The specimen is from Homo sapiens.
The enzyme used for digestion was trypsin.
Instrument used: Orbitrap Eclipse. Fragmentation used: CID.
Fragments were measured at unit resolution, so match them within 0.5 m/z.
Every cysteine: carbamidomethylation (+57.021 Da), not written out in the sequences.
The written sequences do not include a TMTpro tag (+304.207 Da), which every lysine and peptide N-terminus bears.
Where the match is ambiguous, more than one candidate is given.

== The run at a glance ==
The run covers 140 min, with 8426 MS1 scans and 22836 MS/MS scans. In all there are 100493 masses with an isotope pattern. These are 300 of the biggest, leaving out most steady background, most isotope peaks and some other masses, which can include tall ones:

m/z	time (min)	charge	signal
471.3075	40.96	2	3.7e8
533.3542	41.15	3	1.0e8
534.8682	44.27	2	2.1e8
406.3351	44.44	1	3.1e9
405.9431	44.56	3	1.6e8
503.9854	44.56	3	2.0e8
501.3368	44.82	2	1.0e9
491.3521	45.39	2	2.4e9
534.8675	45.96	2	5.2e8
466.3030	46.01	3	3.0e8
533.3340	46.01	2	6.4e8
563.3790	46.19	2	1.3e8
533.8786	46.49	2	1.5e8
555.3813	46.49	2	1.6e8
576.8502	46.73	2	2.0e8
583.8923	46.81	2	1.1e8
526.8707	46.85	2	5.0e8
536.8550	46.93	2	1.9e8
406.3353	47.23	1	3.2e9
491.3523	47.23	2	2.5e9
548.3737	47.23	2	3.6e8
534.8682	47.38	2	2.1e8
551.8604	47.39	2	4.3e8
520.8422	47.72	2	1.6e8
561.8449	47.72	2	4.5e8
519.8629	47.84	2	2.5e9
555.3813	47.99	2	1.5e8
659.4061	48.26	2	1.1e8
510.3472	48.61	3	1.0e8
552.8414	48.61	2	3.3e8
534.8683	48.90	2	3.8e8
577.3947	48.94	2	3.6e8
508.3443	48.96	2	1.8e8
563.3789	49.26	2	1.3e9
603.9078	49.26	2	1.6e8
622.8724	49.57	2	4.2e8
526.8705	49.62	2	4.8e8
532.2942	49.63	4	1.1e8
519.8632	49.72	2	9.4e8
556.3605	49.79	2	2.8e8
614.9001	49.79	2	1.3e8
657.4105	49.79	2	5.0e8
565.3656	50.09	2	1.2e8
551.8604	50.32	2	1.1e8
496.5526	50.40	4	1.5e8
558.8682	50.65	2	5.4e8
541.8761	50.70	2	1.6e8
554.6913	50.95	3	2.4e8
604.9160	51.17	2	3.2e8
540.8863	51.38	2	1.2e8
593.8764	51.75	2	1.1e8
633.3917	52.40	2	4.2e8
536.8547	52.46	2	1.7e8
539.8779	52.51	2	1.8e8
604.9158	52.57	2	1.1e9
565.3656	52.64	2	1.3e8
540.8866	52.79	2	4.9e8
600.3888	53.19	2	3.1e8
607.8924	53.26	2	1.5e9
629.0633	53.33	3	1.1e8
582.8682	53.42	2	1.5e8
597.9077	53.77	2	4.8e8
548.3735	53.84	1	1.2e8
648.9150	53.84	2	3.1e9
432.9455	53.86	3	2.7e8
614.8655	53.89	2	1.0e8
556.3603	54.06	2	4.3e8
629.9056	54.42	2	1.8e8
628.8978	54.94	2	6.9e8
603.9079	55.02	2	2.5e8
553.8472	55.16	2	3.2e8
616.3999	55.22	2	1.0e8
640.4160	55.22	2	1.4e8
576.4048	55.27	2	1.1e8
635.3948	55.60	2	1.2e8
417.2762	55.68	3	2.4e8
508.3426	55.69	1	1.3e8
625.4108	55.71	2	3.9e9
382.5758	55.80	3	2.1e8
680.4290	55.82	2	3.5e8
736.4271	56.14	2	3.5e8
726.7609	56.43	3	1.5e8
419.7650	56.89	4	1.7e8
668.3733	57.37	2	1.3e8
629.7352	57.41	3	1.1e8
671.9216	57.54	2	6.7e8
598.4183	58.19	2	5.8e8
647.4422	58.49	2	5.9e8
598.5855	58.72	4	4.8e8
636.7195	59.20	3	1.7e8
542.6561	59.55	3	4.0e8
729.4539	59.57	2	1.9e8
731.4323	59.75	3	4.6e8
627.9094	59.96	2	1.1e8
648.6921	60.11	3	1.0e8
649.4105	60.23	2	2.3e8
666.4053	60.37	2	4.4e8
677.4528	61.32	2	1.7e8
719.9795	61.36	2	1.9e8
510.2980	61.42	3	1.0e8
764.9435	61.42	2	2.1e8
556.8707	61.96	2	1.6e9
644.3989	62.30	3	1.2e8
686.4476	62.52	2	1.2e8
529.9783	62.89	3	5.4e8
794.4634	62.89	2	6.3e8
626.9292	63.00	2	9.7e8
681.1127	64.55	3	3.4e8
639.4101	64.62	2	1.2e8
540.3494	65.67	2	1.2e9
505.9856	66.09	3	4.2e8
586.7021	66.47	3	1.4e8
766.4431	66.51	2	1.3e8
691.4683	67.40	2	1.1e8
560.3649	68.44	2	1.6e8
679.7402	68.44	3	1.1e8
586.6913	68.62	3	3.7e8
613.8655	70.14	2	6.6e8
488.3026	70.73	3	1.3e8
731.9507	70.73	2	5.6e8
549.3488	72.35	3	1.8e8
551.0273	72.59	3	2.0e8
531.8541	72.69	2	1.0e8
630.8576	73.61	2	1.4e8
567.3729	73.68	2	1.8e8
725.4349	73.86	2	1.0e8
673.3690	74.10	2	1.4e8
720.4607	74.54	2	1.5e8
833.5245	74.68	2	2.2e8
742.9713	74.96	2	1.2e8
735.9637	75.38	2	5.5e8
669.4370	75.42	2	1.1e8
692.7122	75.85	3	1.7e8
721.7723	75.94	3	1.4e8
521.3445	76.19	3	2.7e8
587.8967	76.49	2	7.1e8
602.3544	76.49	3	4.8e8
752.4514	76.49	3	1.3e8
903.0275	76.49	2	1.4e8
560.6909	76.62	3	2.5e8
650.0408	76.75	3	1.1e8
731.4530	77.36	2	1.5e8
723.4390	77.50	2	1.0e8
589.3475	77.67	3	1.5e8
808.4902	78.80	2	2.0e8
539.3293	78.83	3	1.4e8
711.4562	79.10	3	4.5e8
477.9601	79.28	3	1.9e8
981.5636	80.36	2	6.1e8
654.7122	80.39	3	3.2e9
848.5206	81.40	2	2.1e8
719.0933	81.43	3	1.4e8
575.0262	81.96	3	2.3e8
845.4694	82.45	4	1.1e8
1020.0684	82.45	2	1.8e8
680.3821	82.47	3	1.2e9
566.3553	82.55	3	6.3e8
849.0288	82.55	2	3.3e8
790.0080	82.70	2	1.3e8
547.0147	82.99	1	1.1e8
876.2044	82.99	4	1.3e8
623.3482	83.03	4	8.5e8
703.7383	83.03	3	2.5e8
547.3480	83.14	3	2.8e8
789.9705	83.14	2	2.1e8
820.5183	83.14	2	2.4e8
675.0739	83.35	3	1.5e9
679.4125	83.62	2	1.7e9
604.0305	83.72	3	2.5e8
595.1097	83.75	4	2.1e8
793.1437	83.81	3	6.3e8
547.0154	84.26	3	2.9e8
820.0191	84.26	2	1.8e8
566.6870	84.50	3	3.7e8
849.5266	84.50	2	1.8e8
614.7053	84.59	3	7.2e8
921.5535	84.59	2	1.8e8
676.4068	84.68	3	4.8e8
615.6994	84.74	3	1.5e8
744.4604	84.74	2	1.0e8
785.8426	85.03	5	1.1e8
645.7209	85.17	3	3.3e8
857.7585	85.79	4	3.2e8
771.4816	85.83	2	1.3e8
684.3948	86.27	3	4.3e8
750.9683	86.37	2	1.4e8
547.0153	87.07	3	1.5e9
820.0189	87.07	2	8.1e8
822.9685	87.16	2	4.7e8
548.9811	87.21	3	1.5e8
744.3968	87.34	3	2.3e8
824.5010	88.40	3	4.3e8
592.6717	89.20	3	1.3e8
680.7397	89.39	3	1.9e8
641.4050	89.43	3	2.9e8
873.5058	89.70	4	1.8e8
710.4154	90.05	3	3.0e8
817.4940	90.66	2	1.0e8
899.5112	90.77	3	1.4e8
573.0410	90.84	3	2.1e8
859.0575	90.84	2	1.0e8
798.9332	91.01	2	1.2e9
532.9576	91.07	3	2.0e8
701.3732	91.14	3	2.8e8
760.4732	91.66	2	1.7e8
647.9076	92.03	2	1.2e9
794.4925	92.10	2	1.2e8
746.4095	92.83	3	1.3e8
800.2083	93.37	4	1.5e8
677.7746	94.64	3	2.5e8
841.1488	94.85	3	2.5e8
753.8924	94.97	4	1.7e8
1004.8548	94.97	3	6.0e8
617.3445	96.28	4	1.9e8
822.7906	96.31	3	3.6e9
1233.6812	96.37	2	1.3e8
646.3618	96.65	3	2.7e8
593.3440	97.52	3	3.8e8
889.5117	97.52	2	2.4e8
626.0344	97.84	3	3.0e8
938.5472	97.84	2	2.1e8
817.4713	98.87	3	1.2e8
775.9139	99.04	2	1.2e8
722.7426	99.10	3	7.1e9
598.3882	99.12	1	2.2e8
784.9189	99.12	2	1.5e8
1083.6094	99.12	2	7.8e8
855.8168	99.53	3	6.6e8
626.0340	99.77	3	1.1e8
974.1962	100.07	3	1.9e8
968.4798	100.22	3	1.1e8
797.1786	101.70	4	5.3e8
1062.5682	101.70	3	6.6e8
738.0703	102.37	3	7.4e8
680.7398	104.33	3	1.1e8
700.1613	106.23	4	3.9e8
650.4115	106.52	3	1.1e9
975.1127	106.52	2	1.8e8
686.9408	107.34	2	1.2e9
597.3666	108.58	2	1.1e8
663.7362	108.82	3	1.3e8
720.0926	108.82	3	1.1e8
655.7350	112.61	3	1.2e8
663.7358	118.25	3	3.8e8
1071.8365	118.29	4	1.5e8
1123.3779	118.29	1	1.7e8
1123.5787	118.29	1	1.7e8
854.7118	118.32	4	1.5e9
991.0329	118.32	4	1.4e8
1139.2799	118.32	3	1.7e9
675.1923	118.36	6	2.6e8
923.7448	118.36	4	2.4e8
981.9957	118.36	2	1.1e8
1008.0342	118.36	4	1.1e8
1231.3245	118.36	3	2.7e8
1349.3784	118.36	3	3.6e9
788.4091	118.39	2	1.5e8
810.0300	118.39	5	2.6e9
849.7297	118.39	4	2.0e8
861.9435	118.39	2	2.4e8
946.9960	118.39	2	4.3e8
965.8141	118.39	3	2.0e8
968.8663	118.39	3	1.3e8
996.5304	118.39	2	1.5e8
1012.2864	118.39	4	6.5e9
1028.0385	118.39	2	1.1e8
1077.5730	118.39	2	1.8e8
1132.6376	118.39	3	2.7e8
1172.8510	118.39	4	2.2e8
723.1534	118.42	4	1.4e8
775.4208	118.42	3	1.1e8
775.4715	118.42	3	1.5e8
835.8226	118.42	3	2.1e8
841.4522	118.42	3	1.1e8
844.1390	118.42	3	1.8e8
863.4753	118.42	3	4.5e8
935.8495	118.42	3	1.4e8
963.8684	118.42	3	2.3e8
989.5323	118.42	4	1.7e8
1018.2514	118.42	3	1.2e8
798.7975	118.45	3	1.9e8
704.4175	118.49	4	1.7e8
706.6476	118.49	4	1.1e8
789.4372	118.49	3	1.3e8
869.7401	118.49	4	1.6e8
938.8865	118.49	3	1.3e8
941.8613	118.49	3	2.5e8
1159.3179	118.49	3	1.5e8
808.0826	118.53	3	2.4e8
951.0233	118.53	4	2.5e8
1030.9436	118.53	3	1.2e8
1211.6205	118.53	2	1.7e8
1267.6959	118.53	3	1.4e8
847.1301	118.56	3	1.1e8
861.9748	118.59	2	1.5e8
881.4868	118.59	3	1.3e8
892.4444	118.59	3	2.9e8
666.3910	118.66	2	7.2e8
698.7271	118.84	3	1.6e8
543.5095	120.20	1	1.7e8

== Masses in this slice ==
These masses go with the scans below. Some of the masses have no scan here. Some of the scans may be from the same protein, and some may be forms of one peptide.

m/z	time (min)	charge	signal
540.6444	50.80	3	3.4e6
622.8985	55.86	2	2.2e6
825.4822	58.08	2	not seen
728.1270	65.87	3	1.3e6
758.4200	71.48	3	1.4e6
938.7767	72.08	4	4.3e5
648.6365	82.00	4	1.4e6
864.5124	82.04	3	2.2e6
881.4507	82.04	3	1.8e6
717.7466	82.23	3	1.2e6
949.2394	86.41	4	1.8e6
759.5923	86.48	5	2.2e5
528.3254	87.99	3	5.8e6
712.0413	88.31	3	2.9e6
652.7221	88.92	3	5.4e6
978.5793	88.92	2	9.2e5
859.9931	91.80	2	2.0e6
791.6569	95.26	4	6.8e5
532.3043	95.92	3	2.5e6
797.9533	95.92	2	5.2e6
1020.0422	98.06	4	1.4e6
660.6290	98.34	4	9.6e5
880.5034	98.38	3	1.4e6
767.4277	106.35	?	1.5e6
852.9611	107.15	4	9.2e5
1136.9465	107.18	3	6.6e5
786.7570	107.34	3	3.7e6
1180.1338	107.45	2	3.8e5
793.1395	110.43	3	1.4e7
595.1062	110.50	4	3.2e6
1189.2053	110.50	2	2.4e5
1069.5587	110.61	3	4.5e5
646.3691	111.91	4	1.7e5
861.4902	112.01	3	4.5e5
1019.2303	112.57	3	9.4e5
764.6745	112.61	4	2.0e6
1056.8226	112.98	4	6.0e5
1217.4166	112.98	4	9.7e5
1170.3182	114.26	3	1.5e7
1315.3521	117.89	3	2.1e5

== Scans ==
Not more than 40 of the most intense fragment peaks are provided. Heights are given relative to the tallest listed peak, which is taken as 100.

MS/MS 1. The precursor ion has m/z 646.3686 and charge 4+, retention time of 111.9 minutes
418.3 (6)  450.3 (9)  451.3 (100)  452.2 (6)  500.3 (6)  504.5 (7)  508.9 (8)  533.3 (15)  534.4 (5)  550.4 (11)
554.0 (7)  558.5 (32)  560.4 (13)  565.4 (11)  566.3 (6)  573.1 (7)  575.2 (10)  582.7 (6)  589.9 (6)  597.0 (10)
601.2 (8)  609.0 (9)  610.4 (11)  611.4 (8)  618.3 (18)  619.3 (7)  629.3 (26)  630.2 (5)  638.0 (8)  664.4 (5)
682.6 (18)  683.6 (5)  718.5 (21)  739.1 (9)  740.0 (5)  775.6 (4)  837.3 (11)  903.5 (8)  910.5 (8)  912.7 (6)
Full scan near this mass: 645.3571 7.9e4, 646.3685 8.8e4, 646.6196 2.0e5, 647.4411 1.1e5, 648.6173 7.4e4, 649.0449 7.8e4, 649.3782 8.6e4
Labelled peaks:
- 451.3: y1
- 508.9: y6^2+
- 609.0: y8^2+
- 682.6: y9^2+
- 739.1: y10^2+
- 837.3: y12^2+
- 597.0: y13^3+
- 664.4: b3
- 910.5: b5
- 610.4: b8^2+
- 533.3: b2-H2O
- 558.5: y12^3+ or y7^2+
- 452.2: y1 iso1
- 534.4: b2-H2O iso1
Peptide call: VFLMDPVIFTVAHLEDK
Confidence: 0.95

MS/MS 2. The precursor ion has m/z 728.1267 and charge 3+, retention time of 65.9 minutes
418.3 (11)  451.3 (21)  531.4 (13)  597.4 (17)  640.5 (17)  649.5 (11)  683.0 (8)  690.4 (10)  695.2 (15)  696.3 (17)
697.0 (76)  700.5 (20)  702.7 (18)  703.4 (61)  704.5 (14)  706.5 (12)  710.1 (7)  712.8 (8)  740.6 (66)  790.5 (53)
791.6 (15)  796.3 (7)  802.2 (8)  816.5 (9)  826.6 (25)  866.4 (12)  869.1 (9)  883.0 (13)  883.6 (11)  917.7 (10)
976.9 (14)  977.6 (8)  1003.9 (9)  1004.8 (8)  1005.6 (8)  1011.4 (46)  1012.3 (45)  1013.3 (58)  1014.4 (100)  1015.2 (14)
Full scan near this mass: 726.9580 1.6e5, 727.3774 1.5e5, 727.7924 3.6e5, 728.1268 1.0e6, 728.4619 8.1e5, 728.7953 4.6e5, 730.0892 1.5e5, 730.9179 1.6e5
Labelled peaks:
- 451.3: y1
- 640.5: y6^2+
- 740.6: y8^2+
- 826.6: y10^2+
- 883.0: y11^2+
- 418.3: b1
- 531.4: b2
- 703.4: b4
- 802.2: b10^2+
- 697.0: y7^2+ or b8^2+
- 790.5: y4 or b5
- 704.5: b4 iso1
Peptide call: LIGN[Deamidated]SLGKPLEK
Confidence: 0.98

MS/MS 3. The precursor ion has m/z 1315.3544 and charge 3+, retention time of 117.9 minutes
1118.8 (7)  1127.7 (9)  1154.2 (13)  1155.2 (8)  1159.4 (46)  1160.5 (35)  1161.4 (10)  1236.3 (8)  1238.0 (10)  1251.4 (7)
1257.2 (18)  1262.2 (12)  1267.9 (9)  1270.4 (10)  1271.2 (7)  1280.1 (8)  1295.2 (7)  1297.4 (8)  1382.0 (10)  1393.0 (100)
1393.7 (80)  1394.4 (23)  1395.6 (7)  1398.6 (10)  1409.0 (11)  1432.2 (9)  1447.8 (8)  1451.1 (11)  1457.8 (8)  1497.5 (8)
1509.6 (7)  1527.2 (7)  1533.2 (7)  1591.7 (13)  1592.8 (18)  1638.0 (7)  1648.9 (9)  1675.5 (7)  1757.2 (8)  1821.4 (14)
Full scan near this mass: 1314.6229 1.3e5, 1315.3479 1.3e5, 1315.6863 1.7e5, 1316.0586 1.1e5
Labelled peaks: none
Peptide call: no reliable match

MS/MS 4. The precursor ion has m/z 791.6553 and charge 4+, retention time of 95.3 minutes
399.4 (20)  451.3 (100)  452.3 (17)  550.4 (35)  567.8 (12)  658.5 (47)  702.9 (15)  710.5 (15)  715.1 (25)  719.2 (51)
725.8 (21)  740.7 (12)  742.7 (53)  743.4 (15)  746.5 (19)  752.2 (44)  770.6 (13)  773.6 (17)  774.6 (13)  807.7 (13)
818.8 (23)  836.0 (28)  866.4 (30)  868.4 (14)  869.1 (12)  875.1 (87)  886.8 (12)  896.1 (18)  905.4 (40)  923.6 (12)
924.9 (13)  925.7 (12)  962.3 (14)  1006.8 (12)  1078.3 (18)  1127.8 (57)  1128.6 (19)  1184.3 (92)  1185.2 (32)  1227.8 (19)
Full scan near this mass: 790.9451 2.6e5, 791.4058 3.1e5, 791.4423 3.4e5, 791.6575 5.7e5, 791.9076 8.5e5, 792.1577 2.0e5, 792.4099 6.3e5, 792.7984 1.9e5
Labelled peaks:
- 451.3: y1
- 550.4: y2
- 710.5: y3
- 399.4: y4^2+
- 868.4: y12^2+
- 924.9: y13^2+
- 1006.8: y14^2+
- 923.6: b6
- 658.5: b9^2+
- 715.1: b10^2+
- 1078.3: b16^2+
- 1127.8: b17^2+
- 1184.3: b18^2+
- 1227.8: b19^2+
- 905.4: b6-H2O
- 452.3: y1 iso1
Peptide call: PSAFTDTQYLQDTMNHVLSCVK
Confidence: 0.99

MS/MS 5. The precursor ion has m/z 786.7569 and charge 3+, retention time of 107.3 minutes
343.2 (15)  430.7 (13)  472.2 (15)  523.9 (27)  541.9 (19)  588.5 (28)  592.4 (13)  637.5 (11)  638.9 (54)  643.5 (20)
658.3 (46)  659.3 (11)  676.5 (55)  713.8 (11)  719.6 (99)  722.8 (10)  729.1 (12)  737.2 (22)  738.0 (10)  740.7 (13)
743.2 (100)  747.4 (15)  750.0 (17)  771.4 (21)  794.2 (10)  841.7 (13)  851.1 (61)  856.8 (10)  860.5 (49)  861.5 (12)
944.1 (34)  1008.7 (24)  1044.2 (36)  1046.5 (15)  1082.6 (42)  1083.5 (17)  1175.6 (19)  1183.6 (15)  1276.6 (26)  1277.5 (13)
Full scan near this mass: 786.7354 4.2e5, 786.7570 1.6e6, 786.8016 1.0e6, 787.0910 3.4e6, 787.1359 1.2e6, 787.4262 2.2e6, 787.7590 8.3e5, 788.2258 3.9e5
Labelled peaks:
- 343.2: y3
- 472.2: y4
- 658.3: y5
- 771.4: y6
- 1082.6: y9
- 541.9: y9^2+
- 1183.6: y10
- 592.4: y10^2+
- 750.0: y12^2+
- 747.4: b3
- 860.5: b4
- 430.7: b4^2+
- 1046.5: b5
- 523.9: b5^2+
- 1175.6: b6
- 588.5: b6^2+
- 1276.6: b7
- 638.9: b7^2+
- 851.1: b11^2+
- 944.1: b12^2+
- 1008.7: b13^2+
- 1044.2: b14^2+
- 729.1: b9-H2O^2+
- 659.3: y5 iso1
- 861.5: b4 iso1
- 1083.5: y9 iso1
- 1277.5: b7 iso1
Peptide call: WQQLWETPTLLWEAPR
Confidence: 0.99

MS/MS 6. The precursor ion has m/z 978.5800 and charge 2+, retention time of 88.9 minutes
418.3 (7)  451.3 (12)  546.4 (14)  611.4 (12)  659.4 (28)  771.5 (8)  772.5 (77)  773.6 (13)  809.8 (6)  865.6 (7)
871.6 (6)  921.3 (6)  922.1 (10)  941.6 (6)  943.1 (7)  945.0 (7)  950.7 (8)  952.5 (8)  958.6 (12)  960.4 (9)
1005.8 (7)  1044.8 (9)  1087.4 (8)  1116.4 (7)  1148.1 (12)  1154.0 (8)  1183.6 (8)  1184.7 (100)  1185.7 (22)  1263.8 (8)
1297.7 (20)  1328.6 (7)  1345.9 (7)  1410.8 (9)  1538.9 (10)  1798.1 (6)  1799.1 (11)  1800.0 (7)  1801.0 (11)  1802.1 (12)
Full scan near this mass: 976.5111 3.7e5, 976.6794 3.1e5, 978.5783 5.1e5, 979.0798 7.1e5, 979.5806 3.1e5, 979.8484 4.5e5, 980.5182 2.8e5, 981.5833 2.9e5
Labelled peaks:
- 451.3: y1
- 611.4: y2
- 871.6: y4
- 958.6: y5
- 1184.7: y7
- 1297.7: y8
- 1410.8: y9
- 1538.9: y10
- 418.3: b1
- 546.4: b2
- 659.4: b3
- 772.5: b4
- 1345.9: b9
- 941.6: y5-NH3
- 773.6: b4 iso1
- 1185.7: y7 iso1
Peptide call: LQLLPESFICK
Confidence: 0.99

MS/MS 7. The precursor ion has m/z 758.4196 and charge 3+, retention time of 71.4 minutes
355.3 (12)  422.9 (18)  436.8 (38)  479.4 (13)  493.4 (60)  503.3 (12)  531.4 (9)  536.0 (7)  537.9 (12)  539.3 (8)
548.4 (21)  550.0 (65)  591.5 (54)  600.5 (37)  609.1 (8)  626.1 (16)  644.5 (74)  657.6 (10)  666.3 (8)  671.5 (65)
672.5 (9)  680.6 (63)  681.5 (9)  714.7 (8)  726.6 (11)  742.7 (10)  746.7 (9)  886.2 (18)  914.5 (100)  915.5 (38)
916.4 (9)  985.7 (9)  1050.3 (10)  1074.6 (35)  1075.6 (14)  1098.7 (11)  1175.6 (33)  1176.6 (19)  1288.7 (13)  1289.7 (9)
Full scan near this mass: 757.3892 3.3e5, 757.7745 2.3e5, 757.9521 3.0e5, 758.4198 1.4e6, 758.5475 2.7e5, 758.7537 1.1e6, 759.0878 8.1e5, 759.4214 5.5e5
Labelled peaks:
- 503.3: y5
- 1074.6: y10
- 537.9: y10^2+
- 1175.6: y11
- 1288.7: y12
- 539.3: b2
- 355.3: b4^2+
- 436.8: b5^2+
- 985.7: b6
- 493.4: b6^2+
- 1098.7: b7
- 550.0: b7^2+
- 600.5: b8^2+
- 680.6: b9^2+
- 886.2: b13^2+
- 1050.3: b17^2+
- 671.5: b9-H2O^2+
- 914.5: y9 or b14^2+
- 1075.6: y10 iso1
- 1176.6: y11 iso1
- 1289.7: y12 iso1
Peptide call: PHLGYILTCPSNLGTGLR
Confidence: 0.99

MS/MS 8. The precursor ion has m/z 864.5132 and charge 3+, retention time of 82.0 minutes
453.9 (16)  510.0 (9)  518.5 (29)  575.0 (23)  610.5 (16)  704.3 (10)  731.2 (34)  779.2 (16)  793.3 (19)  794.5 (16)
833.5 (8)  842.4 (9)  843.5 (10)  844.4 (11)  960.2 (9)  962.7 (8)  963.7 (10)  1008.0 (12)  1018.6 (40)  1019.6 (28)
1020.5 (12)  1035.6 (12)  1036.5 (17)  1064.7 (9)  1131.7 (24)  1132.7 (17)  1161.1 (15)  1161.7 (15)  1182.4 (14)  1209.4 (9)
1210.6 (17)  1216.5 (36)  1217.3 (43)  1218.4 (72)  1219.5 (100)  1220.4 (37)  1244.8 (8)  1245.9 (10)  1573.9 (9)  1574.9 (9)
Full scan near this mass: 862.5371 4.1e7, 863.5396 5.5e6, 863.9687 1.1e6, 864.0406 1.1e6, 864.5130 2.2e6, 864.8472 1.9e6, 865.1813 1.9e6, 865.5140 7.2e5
Labelled peaks:
- 704.3: y3
- 1018.6: y7
- 510.0: y7^2+
- 1131.7: y8
- 1244.8: y9
- 779.2: y12^2+
- 1008.0: y16^2+
- 793.3: b4
- 453.9: b5^2+
- 1035.6: b6
- 518.5: b6^2+
- 575.0: b7^2+
- 1219.5: b8
- 610.5: b8^2+
- 731.2: b10^2+
- 1573.9: b11
- 1161.1: b16^2+
- 1209.4: b17^2+
- 842.4: y5-H2O
- 843.5: y13^2+ or y5-NH3
- 1019.6: y7 iso1
- 1132.7: y8 iso1
- 1220.4: b8 iso1
- 1574.9: b11 iso1
Peptide call: CISQLELAQLIGTGVKPR
Confidence: 0.99

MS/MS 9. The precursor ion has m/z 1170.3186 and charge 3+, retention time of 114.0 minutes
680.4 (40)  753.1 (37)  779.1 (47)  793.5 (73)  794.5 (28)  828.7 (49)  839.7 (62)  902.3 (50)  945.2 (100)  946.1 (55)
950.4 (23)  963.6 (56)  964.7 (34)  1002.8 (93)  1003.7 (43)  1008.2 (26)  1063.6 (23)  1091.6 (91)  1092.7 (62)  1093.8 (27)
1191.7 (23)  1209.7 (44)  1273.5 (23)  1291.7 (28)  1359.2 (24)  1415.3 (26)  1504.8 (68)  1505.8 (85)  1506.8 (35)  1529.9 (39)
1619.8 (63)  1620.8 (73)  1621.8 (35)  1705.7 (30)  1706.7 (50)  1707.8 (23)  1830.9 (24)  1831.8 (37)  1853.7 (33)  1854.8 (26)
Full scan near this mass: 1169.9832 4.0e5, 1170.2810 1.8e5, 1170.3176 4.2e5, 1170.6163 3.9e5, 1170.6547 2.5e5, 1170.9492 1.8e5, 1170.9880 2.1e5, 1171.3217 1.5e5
Labelled peaks: none
Peptide call: no peptide assigned

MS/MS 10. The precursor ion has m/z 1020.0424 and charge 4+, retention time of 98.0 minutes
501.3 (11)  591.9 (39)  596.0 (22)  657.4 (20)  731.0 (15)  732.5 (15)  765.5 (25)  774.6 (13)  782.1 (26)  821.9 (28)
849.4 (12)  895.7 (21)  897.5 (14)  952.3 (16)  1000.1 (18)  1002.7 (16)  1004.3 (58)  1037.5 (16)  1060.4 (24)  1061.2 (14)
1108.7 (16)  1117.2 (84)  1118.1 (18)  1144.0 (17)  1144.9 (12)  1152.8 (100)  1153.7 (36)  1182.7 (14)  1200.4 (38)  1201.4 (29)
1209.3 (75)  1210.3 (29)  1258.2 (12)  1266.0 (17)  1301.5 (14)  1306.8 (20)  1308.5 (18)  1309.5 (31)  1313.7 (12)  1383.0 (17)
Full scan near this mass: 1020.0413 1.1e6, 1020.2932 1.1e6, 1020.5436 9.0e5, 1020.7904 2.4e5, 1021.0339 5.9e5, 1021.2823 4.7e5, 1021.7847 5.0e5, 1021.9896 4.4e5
Labelled peaks:
- 897.5: y5
- 596.0: y7^2+
- 732.5: y10^2+
- 782.1: y11^2+
- 895.7: y13^2+
- 952.3: y14^2+
- 1002.7: y15^2+
- 1060.4: y16^2+
- 1117.2: y17^2+
- 1152.8: y18^2+
- 1209.3: y19^2+
- 1266.0: y20^2+
- 1309.5: y21^2+
- 1383.0: y22^2+
- 849.4: b5
- 1313.7: b9
- 774.6: b11^2+
- 1258.2: b20^2+
- 1037.5: b7 or b16^2+
- 1182.7: b8-H2O or y29^3+
- 1200.4: b8 or y19-H2O^2+
Peptide call: LDTNTSTYLM[Oxidation]SLLANDTLNIVASDHRPFTTK
Confidence: 0.99

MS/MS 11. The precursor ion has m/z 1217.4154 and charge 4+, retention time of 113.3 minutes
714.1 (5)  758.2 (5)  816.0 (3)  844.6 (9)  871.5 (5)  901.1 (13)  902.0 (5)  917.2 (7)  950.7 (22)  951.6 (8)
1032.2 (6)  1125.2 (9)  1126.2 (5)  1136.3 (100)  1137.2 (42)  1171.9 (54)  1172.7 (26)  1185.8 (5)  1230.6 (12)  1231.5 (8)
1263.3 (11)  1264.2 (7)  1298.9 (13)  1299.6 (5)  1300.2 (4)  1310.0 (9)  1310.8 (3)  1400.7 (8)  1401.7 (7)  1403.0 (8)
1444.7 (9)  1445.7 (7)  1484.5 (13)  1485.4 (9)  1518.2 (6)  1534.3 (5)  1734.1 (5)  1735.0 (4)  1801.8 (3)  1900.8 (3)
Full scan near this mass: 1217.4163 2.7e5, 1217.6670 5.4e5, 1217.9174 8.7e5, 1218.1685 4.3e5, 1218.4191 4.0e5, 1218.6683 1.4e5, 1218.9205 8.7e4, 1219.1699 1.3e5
Labelled peaks:
- 758.2: y4
- 1400.7: y10
- 1136.3: y15^2+
- 1171.9: y16^2+
- 1310.0: y18^2+
- 1403.0: y20^2+
- 1484.5: y21^2+
- 1534.3: y22^2+
- 1230.6: b10
- 1444.7: b12
- 844.6: b15^2+
- 901.1: b16^2+
- 950.7: b17^2+
- 1125.2: b20^2+
- 1263.3: b22^2+
- 1298.9: b23^2+
- 1734.1: b28^2+
- 1231.5: b10 iso1
- 1401.7: y10 iso1
- 1445.7: b12 iso1
Peptide call: AIAANEADAVTLDAGLVYDAYLAPNNLKPVVAEFYGSK
Confidence: 0.90

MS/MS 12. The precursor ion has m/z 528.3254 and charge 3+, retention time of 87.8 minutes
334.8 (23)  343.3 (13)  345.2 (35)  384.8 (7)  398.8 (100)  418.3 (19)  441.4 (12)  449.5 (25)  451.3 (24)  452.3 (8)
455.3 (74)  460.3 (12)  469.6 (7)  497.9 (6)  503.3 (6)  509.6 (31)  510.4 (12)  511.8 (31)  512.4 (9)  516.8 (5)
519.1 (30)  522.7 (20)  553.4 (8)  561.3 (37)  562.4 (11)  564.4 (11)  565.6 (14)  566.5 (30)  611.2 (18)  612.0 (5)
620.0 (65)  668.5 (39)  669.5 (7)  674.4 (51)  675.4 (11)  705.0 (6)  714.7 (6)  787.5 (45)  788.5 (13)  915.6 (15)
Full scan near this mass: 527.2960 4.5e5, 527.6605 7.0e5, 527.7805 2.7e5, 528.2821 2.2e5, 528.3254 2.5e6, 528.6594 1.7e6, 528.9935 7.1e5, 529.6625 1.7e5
Labelled peaks:
- 345.2: y3
- 460.3: y4
- 561.3: y5
- 674.4: y6
- 787.5: y7
- 915.6: y8
- 418.3: b1
- 668.5: b3
- 334.8: b3^2+
- 398.8: b4^2+
- 455.3: b5^2+
- 511.8: b6^2+
- 620.0: b8^2+
- 705.0: b10^2+
- 449.5: y8-H2O^2+
- 553.4: b7-H2O^2+
- 522.7: prec-H2O^3+
- 669.5: b3 iso1
- 675.4: y6 iso1
- 788.5: y7 iso1
Peptide call: LIHQLLTDIGR
Confidence: 0.99

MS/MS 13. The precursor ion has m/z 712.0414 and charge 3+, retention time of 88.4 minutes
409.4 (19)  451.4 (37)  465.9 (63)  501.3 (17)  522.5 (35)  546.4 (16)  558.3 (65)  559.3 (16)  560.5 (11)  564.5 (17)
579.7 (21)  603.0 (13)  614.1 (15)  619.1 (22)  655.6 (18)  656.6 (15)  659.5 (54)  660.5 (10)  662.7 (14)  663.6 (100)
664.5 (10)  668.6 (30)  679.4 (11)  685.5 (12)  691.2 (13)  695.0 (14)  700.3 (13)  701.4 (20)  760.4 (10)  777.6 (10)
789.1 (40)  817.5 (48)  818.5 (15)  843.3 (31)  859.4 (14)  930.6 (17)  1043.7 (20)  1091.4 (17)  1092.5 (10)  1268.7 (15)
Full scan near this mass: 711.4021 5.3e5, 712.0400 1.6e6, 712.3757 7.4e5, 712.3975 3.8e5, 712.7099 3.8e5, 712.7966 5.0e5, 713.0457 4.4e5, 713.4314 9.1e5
Labelled peaks:
- 501.3: y4
- 558.3: y5
- 1091.4: y9
- 546.4: y9^2+
- 603.0: y10^2+
- 930.6: b6
- 465.9: b6^2+
- 1043.7: b7
- 522.5: b7^2+
- 579.7: b8^2+
- 789.1: b11^2+
- 700.3: y6-H2O
- 409.4: y7^2+ or b5^2+
- 659.5: b9^2+ or y11^2+
- 559.3: y5 iso1
- 1092.5: y9 iso1
Peptide call: SALQIIINCVCGPDNR
Confidence: 0.90

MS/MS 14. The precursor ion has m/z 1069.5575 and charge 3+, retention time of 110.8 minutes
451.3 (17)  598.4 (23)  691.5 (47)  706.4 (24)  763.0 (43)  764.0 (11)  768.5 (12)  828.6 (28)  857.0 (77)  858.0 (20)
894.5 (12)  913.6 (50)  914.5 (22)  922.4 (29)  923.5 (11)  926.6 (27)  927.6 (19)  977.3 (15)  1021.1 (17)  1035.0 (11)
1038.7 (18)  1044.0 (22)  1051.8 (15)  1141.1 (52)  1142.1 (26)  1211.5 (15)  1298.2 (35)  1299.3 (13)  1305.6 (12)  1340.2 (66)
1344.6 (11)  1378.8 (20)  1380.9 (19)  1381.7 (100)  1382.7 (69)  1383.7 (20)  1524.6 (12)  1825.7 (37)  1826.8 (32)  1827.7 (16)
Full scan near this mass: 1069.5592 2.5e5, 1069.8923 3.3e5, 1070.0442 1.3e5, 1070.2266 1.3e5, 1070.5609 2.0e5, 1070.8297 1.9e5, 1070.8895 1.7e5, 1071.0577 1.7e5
Labelled peaks:
- 451.3: y1
- 598.4: y2
- 768.5: y4
- 926.6: y6
- 1381.7: y10
- 691.5: y10^2+
- 1035.0: y16^2+
- 922.4: b6
- 1298.2: b9
- 706.4: b10^2+
- 1524.6: b11
- 763.0: b11^2+
- 828.6: b12^2+
- 857.0: b13^2+
- 1825.7: b14
- 913.6: b14^2+
- 1141.1: b18^2+
- 1305.6: b22^2+
- 1378.8: b23^2+
- 923.5: b6 iso1
- 927.6: y6 iso1
- 1299.3: b9 iso1
- 1382.7: y10 iso1
- 1826.8: b14 iso1
Peptide call: DSVCGVSECIIMGIPMNIGTGLFK
Confidence: 0.90

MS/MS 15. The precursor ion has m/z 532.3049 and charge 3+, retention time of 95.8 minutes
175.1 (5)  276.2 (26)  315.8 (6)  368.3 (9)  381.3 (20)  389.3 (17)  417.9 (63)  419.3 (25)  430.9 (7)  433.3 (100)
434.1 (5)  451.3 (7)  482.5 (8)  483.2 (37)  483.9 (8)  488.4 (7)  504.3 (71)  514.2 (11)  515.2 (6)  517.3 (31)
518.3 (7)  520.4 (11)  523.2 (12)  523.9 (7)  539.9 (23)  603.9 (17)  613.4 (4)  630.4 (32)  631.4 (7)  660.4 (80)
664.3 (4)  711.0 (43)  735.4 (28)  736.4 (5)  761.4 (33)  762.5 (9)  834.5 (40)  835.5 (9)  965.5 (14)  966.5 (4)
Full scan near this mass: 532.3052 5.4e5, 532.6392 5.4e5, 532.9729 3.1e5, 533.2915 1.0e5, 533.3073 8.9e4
Labelled peaks:
- 175.1: y1
- 276.2: y2
- 389.3: y3
- 517.3: y4
- 630.4: y5
- 315.8: y5^2+
- 761.4: y6
- 381.3: y6^2+
- 430.9: y7^2+
- 523.9: y9^2+
- 664.3: b3
- 735.4: b4
- 368.3: b4^2+
- 834.5: b5
- 417.9: b5^2+
- 965.5: b6
- 483.2: b6^2+
- 539.9: b7^2+
- 603.9: b8^2+
- 660.4: b9^2+
- 711.0: b10^2+
- 613.4: y5-NH3
- 518.3: y4 iso1
- 631.4: y5 iso1
- 736.4: b4 iso1
- 762.5: y6 iso1
- 835.5: b5 iso1
- 966.5: b6 iso1
Peptide call: LMDAVMLQLTR
Confidence: 0.99

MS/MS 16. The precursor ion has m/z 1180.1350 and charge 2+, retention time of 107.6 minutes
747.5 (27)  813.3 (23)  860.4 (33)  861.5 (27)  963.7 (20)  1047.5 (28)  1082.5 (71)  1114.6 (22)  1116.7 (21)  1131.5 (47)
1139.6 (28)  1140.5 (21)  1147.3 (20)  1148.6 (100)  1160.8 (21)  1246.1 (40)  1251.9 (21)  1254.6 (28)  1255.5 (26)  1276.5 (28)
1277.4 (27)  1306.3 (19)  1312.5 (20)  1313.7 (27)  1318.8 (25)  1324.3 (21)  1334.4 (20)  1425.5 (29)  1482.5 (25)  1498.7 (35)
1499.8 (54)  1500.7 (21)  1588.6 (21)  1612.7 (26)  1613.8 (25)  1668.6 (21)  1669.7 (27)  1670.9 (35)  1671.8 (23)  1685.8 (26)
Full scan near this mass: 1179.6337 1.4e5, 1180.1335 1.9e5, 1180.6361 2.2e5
Labelled peaks:
- 1082.5: y9
- 1312.5: y11
- 1498.7: y12
- 747.5: b3
- 860.4: b4
- 1276.5: b7
- 1277.4: b7 iso1
Peptide call: WQQLWETPTLLWEAPR selected as M+1
Confidence: 0.50

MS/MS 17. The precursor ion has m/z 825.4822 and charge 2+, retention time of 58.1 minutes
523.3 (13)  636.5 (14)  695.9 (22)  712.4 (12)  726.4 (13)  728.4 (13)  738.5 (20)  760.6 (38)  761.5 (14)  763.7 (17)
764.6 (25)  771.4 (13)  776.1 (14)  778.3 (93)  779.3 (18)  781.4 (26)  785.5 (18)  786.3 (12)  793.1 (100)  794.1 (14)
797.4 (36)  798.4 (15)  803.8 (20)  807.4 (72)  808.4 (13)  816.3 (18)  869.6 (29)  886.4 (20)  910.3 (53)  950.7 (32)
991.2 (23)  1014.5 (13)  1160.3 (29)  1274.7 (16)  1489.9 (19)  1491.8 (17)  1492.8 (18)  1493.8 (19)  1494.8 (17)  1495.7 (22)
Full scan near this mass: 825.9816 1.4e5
Labelled peaks:
- 728.4: y3
- 785.5: y4
- 886.4: y5
- 1014.5: y6
- 1274.7: y8
- 523.3: b2
- 636.5: b3
- 764.6: b4
- 816.3: prec-H2O^2+
Peptide call: AFLQTGNYK
Confidence: 0.75

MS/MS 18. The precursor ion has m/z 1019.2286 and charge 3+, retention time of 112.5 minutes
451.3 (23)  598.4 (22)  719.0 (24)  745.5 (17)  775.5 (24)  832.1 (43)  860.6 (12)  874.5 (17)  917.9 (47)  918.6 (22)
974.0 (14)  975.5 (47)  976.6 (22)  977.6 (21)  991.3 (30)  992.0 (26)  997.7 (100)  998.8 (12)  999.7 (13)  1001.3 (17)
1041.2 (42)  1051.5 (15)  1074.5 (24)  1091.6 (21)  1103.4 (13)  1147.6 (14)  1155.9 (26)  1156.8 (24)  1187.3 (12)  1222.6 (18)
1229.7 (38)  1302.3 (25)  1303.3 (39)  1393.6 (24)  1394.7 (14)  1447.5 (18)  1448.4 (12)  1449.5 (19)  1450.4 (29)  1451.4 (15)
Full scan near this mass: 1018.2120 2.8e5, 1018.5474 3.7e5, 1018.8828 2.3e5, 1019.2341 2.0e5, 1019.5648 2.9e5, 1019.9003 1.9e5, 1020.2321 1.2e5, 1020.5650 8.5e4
Labelled peaks:
- 451.3: y1
- 598.4: y2
- 745.5: y3
- 874.5: y4
- 975.5: y5
- 1074.5: y6
- 1393.6: y9
- 719.0: b7^2+
- 775.5: b8^2+
- 832.1: b9^2+
- 860.6: b10^2+
- 917.9: b11^2+
- 991.3: b12^2+
- 1041.2: b13^2+
- 1091.6: b14^2+
- 1229.7: b16^2+
- 1303.3: b17^2+
- 1147.6: b15-NH3^2+ or b15-H2O^2+
- 976.6: y5 iso1
- 1394.7: y9 iso1
Peptide call: KAENPQCLLGDFVTEFFK
Confidence: 0.99

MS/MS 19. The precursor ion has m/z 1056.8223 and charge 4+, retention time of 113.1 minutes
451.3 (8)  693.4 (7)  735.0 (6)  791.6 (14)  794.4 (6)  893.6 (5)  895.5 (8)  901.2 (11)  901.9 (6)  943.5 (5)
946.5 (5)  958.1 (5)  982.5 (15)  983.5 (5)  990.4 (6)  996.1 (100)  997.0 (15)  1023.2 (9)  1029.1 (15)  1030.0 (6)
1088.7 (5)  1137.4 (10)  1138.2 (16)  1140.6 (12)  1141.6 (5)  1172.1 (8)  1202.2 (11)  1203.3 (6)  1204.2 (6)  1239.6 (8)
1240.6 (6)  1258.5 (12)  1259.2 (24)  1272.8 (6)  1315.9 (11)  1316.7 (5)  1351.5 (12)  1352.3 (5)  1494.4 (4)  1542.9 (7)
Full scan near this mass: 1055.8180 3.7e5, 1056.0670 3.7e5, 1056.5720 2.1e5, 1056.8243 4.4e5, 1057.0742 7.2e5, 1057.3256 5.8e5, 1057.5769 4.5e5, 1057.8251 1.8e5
Labelled peaks:
- 451.3: y1
- 693.4: y3
- 794.4: y4
- 895.5: y5
- 982.5: y6
- 1140.6: y8
- 1239.6: y9
- 735.0: b8^2+
- 791.6: b9^2+
- 958.1: b12^2+
- 1137.4: b15^2+
- 1202.2: b16^2+
- 1258.5: b17^2+
- 1315.9: b18^2+
- 1351.5: b19^2+
- 996.1: b22^3+
- 1542.9: b23^2+
- 983.5: y6 iso1
- 1141.6: y8 iso1
- 1240.6: y9 iso1
Peptide call: SKPTDIFAIGFEEMVELNAGNIVSASTTNQK
Confidence: 0.99

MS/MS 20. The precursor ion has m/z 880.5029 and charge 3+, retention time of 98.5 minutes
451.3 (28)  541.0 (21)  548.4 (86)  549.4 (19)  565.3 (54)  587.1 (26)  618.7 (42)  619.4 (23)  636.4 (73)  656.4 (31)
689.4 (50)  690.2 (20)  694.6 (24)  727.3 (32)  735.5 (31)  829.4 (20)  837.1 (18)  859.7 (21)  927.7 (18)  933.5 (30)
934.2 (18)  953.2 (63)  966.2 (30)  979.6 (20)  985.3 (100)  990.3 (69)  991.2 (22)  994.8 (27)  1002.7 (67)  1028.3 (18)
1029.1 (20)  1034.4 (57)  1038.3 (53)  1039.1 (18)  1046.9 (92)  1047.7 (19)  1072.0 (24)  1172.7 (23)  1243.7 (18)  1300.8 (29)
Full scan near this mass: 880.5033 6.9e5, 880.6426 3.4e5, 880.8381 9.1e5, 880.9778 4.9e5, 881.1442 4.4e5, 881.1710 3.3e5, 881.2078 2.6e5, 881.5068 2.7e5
Labelled peaks:
- 451.3: y1
- 565.3: y2
- 636.4: y3
- 735.5: y4
- 859.7: b6
- 1172.7: b9
- 587.1: b9^2+
- 1300.8: b10
- 694.6: b11^2+
- 953.2: b15^2+
- 1002.7: b16^2+
- 1038.3: b17^2+
- 619.4: y3-NH3
- 1029.1: b17-H2O^2+
Peptide call: GAIILSSLLQSCDLEVANK
Confidence: 0.99

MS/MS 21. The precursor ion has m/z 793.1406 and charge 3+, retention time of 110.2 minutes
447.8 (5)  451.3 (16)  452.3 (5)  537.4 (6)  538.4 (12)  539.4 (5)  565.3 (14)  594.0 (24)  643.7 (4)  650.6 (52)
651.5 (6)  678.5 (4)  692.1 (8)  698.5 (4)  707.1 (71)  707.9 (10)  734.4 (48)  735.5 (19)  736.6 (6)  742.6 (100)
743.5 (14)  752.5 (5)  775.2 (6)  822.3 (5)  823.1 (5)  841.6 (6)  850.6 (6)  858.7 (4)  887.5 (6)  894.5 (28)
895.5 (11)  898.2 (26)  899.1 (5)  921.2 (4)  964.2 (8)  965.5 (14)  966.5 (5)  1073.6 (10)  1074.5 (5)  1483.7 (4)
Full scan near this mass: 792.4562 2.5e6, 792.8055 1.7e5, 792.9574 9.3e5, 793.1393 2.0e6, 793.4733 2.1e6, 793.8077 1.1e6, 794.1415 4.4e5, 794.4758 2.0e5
Labelled peaks:
- 451.3: y1
- 538.4: y2
- 734.4: y4
- 894.5: y5
- 447.8: y5^2+
- 965.5: y6
- 858.7: y13^2+
- 1073.6: b7
- 594.0: b8^2+
- 650.6: b9^2+
- 707.1: b10^2+
- 1483.7: b11
- 742.6: b11^2+
- 964.2: b15^2+
- 452.3: y1 iso1
- 539.4: y2 iso1
- 735.5: y4 iso1
- 895.5: y5 iso1
- 966.5: y6 iso1
- 1074.5: b7 iso1
Peptide call: LEDVALQILLACPVSK
Confidence: 0.99

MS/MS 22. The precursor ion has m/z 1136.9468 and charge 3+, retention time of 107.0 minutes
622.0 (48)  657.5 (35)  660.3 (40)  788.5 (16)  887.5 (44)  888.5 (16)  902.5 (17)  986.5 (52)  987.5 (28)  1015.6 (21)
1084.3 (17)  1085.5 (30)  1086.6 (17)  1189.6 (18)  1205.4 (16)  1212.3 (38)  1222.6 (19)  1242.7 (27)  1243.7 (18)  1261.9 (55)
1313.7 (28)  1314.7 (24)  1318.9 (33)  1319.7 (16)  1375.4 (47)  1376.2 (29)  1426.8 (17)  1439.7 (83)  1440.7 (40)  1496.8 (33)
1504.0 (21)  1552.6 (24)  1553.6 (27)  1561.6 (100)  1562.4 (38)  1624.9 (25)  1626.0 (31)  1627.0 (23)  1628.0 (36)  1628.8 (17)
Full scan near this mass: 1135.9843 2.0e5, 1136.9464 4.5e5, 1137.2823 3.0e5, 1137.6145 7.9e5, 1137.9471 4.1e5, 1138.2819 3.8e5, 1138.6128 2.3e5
Labelled peaks:
- 660.3: y6
- 887.5: y8
- 986.5: y9
- 1085.5: y10
- 1222.6: y11
- 1439.7: y13
- 1084.3: y21^2+
- 788.5: b4
- 902.5: b5
- 1015.6: b6
- 1242.7: b8
- 622.0: b8^2+
- 1313.7: b9
- 1426.8: b10
- 1628.0: b12
- 1212.3: b20^2+
- 1261.9: b21^2+
- 1318.9: b22^2+
- 1375.4: b23^2+
- 1504.0: b26^2+
- 1561.6: b27^2+
- 888.5: y8 iso1
- 987.5: y9 iso1
- 1086.6: y10 iso1
- 1243.7: b8 iso1
- 1314.7: b9 iso1
- 1440.7: y13 iso1
Peptide call: IIQENLNLALNSASAIGCHVVNIGAEDLR
Confidence: 0.99

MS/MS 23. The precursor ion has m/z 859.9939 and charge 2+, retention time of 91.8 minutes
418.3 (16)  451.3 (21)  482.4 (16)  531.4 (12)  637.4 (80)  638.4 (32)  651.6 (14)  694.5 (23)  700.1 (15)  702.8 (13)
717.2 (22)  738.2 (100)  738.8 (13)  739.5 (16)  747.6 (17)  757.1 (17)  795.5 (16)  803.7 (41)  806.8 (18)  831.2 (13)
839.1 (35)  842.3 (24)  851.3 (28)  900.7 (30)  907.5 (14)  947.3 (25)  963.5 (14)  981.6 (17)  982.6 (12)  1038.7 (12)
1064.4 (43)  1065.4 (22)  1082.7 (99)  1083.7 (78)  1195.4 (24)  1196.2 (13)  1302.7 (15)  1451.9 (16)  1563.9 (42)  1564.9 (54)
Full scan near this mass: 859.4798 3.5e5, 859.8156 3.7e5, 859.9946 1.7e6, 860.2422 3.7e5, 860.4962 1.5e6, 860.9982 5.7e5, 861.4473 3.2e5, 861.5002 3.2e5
Labelled peaks:
- 637.4: y6
- 651.6: y11^2+
- 418.3: b1
- 531.4: b2
- 694.5: b3
- 795.5: b4
- 981.6: b5
- 1082.7: b6
- 1563.9: b11
- 963.5: b5-H2O
- 851.3: prec-H2O^2+
- 638.4: y6 iso1
- 982.6: b5 iso1
- 1083.7: b6 iso1
Peptide call: ILYTWTPGTLLH
Confidence: 0.99

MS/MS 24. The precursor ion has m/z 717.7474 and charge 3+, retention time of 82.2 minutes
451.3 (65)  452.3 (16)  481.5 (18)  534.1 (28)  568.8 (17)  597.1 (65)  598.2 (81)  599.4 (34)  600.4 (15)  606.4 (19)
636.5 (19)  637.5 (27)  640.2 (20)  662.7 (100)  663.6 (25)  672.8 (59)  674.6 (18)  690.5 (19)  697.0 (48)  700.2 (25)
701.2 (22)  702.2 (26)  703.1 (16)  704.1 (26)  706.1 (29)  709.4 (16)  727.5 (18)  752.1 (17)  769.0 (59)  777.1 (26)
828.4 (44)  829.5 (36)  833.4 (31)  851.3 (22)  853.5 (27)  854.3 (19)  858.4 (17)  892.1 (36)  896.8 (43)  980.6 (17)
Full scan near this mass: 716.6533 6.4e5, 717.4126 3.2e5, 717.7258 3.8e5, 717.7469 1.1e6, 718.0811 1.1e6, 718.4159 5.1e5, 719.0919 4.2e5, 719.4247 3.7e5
Labelled peaks:
- 451.3: y1
- 598.2: y2
- 727.5: y3
- 828.4: y4
- 636.5: y9^2+
- 662.7: b10^2+
- 851.3: b13^2+
- 709.4: y3-H2O
- 980.6: y6-H2O
- 597.1: b9-H2O^2+
- 704.1: b11-H2O^2+
- 599.4: y2 iso1
Peptide call: FTLLTVSSGITEM[Oxidation]K
Confidence: 0.90

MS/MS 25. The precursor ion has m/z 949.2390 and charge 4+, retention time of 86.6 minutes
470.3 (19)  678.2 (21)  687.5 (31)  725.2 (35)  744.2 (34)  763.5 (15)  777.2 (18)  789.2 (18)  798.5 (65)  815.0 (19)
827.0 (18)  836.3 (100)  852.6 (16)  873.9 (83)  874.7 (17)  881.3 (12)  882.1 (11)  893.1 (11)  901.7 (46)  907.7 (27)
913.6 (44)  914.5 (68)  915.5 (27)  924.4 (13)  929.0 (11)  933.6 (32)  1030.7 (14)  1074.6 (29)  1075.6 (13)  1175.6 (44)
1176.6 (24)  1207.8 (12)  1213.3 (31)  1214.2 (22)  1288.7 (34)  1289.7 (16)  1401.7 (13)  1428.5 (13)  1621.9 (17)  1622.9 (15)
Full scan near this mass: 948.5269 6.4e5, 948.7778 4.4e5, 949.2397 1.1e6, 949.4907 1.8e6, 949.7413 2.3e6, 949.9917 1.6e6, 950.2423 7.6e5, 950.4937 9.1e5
Against scan 7, this peptide measures about 1520.69 Da heavier. Shared peaks include scan 7's y10, y11 and y12.
Labelled peaks:
- 914.5: y9
- 1074.6: y10
- 1175.6: y11
- 1288.7: y12
- 1401.7: y13
- 1621.9: y15
- 1428.5: y24^2+
- 470.3: b3^2+
- 763.5: b7^2+
- 913.6: b9^2+
- 1030.7: b11^2+
- 744.2: b13^3+
- 798.5: b14^3+
- 836.3: b15^3+
- 873.9: b16^3+
- 907.7: b17^3+
- 915.5: y9 iso1
- 1075.6: y10 iso1
- 1176.6: y11 iso1
- 1289.7: y12 iso1
- 1622.9: y15 iso1
Peptide call: SKDYEFM[Oxidation]WNPHLGYILTCPSNLGTGLR
Confidence: 0.90

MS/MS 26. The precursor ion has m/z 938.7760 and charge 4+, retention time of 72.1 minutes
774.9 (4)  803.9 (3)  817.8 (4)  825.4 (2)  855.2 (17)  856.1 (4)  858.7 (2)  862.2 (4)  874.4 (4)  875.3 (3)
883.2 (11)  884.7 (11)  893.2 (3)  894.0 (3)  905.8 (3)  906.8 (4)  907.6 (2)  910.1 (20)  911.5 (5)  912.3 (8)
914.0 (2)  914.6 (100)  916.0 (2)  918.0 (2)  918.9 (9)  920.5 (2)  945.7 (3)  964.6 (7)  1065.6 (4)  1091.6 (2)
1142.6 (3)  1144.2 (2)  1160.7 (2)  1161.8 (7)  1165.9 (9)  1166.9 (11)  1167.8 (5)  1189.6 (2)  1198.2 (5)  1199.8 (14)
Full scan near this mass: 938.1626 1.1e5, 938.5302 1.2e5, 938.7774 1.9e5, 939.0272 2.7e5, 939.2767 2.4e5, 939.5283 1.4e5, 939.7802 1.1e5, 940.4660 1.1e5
Labelled peaks: none
Peptide call: no peptide assigned

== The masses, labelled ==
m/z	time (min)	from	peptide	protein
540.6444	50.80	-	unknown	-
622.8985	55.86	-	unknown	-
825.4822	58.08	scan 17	AFLQTGNYK (uncertain)	LRPPRC, if the peptide is right
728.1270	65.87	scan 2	LIGN[Deamidated]SLGKPLEK	RAB3GAP1
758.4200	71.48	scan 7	PHLGYILTCPSNLGTGLR	CKB
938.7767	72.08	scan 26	unknown	-
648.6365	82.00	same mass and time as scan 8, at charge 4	CISQLELAQLIGTGVKPR	ARFGEF1
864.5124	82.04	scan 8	CISQLELAQLIGTGVKPR	ARFGEF1
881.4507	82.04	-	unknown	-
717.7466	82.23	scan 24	FTLLTVSSGITEM[Oxidation]K	ARFGEF1
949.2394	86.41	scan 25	SKDYEFM[Oxidation]WNPHLGYILTCPSNLGTGLR	CKB
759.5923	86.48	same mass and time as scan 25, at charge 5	SKDYEFM[Oxidation]WNPHLGYILTCPSNLGTGLR	CKB
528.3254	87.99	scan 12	LIHQLLTDIGR	MTOR
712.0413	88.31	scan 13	SALQIIINCVCGPDNR	DCAF1
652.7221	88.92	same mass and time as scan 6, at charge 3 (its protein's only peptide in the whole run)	LQLLPESFICK	FBXO7 (rests on one peptide)
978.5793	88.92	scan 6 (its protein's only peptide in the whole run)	LQLLPESFICK	FBXO7 (rests on one peptide)
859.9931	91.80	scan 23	ILYTWTPGTLLH	SYNJ1
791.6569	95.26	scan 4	PSAFTDTQYLQDTMNHVLSCVK	MTOR
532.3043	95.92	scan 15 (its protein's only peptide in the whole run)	LMDAVMLQLTR	ROGDI (rests on one peptide)
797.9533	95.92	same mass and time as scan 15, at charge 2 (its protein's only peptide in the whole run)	LMDAVMLQLTR	ROGDI (rests on one peptide)
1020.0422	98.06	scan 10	LDTNTSTYLM[Oxidation]SLLANDTLNIVASDHRPFTTK	DPYSL5
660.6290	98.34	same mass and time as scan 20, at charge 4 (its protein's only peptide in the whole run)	GAIILSSLLQSCDLEVANK	PUM3 (rests on one peptide)
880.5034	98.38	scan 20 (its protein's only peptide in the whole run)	GAIILSSLLQSCDLEVANK	PUM3 (rests on one peptide)
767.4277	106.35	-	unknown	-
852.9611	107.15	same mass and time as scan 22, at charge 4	IIQENLNLALNSASAIGCHVVNIGAEDLR	PLS3
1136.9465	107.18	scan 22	IIQENLNLALNSASAIGCHVVNIGAEDLR	PLS3
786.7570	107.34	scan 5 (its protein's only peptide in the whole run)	WQQLWETPTLLWEAPR	LMF2 (rests on one peptide)
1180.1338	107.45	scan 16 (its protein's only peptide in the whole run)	WQQLWETPTLLWEAPR selected as M+1 (uncertain)	LMF2, if the peptide is right (rests on one peptide)
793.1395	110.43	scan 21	LEDVALQILLACPVSK	LRPPRC
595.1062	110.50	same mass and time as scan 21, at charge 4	LEDVALQILLACPVSK	LRPPRC
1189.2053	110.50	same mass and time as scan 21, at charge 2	LEDVALQILLACPVSK	LRPPRC
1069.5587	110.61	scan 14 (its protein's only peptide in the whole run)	DSVCGVSECIIMGIPMNIGTGLFK	POLR3A (rests on one peptide)
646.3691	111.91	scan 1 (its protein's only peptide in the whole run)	VFLMDPVIFTVAHLEDK	ADGRL1 (rests on one peptide)
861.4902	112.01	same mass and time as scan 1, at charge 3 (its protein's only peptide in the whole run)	VFLMDPVIFTVAHLEDK	ADGRL1 (rests on one peptide)
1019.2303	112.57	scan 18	KAENPQCLLGDFVTEFFK	RAB3GAP1
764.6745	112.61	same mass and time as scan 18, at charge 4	KAENPQCLLGDFVTEFFK	RAB3GAP1
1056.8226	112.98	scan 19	SKPTDIFAIGFEEMVELNAGNIVSASTTNQK	SYNJ1
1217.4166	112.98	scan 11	AIAANEADAVTLDAGLVYDAYLAPNNLKPVVAEFYGSK	TF
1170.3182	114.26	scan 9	unknown	-
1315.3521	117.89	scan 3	unknown	-

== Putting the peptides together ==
- Scans 2 and 18: 2 peptides of Rab3 GTPase-activating protein catalytic subunit (RAB3GAP1, Q15042). These scans cover residues 39-50 and 316-333 of its 981 residues.
- Scans 4 and 12: 2 peptides of Serine/threonine-protein kinase mTOR (MTOR, P42345). These scans cover residues 404-425 and 1956-1966 of its 2549 residues.
- Scans 7 and 25: 2 peptides of Creatine kinase B-type (CKB, P12277). These scans cover residues 266-292 of its 381 residues.
- Scans 8 and 24: 2 peptides of Brefeldin A-inhibited guanine nucleotide-exchange protein 1 (ARFGEF1, Q9Y6D6). These scans cover residues 1006-1019 and 1050-1067 of its 1849 residues.
- Scans 19 and 23: 2 peptides of Synaptojanin-1 (SYNJ1, O43426). These scans cover residues 579-609 and 837-848 of its 1573 residues.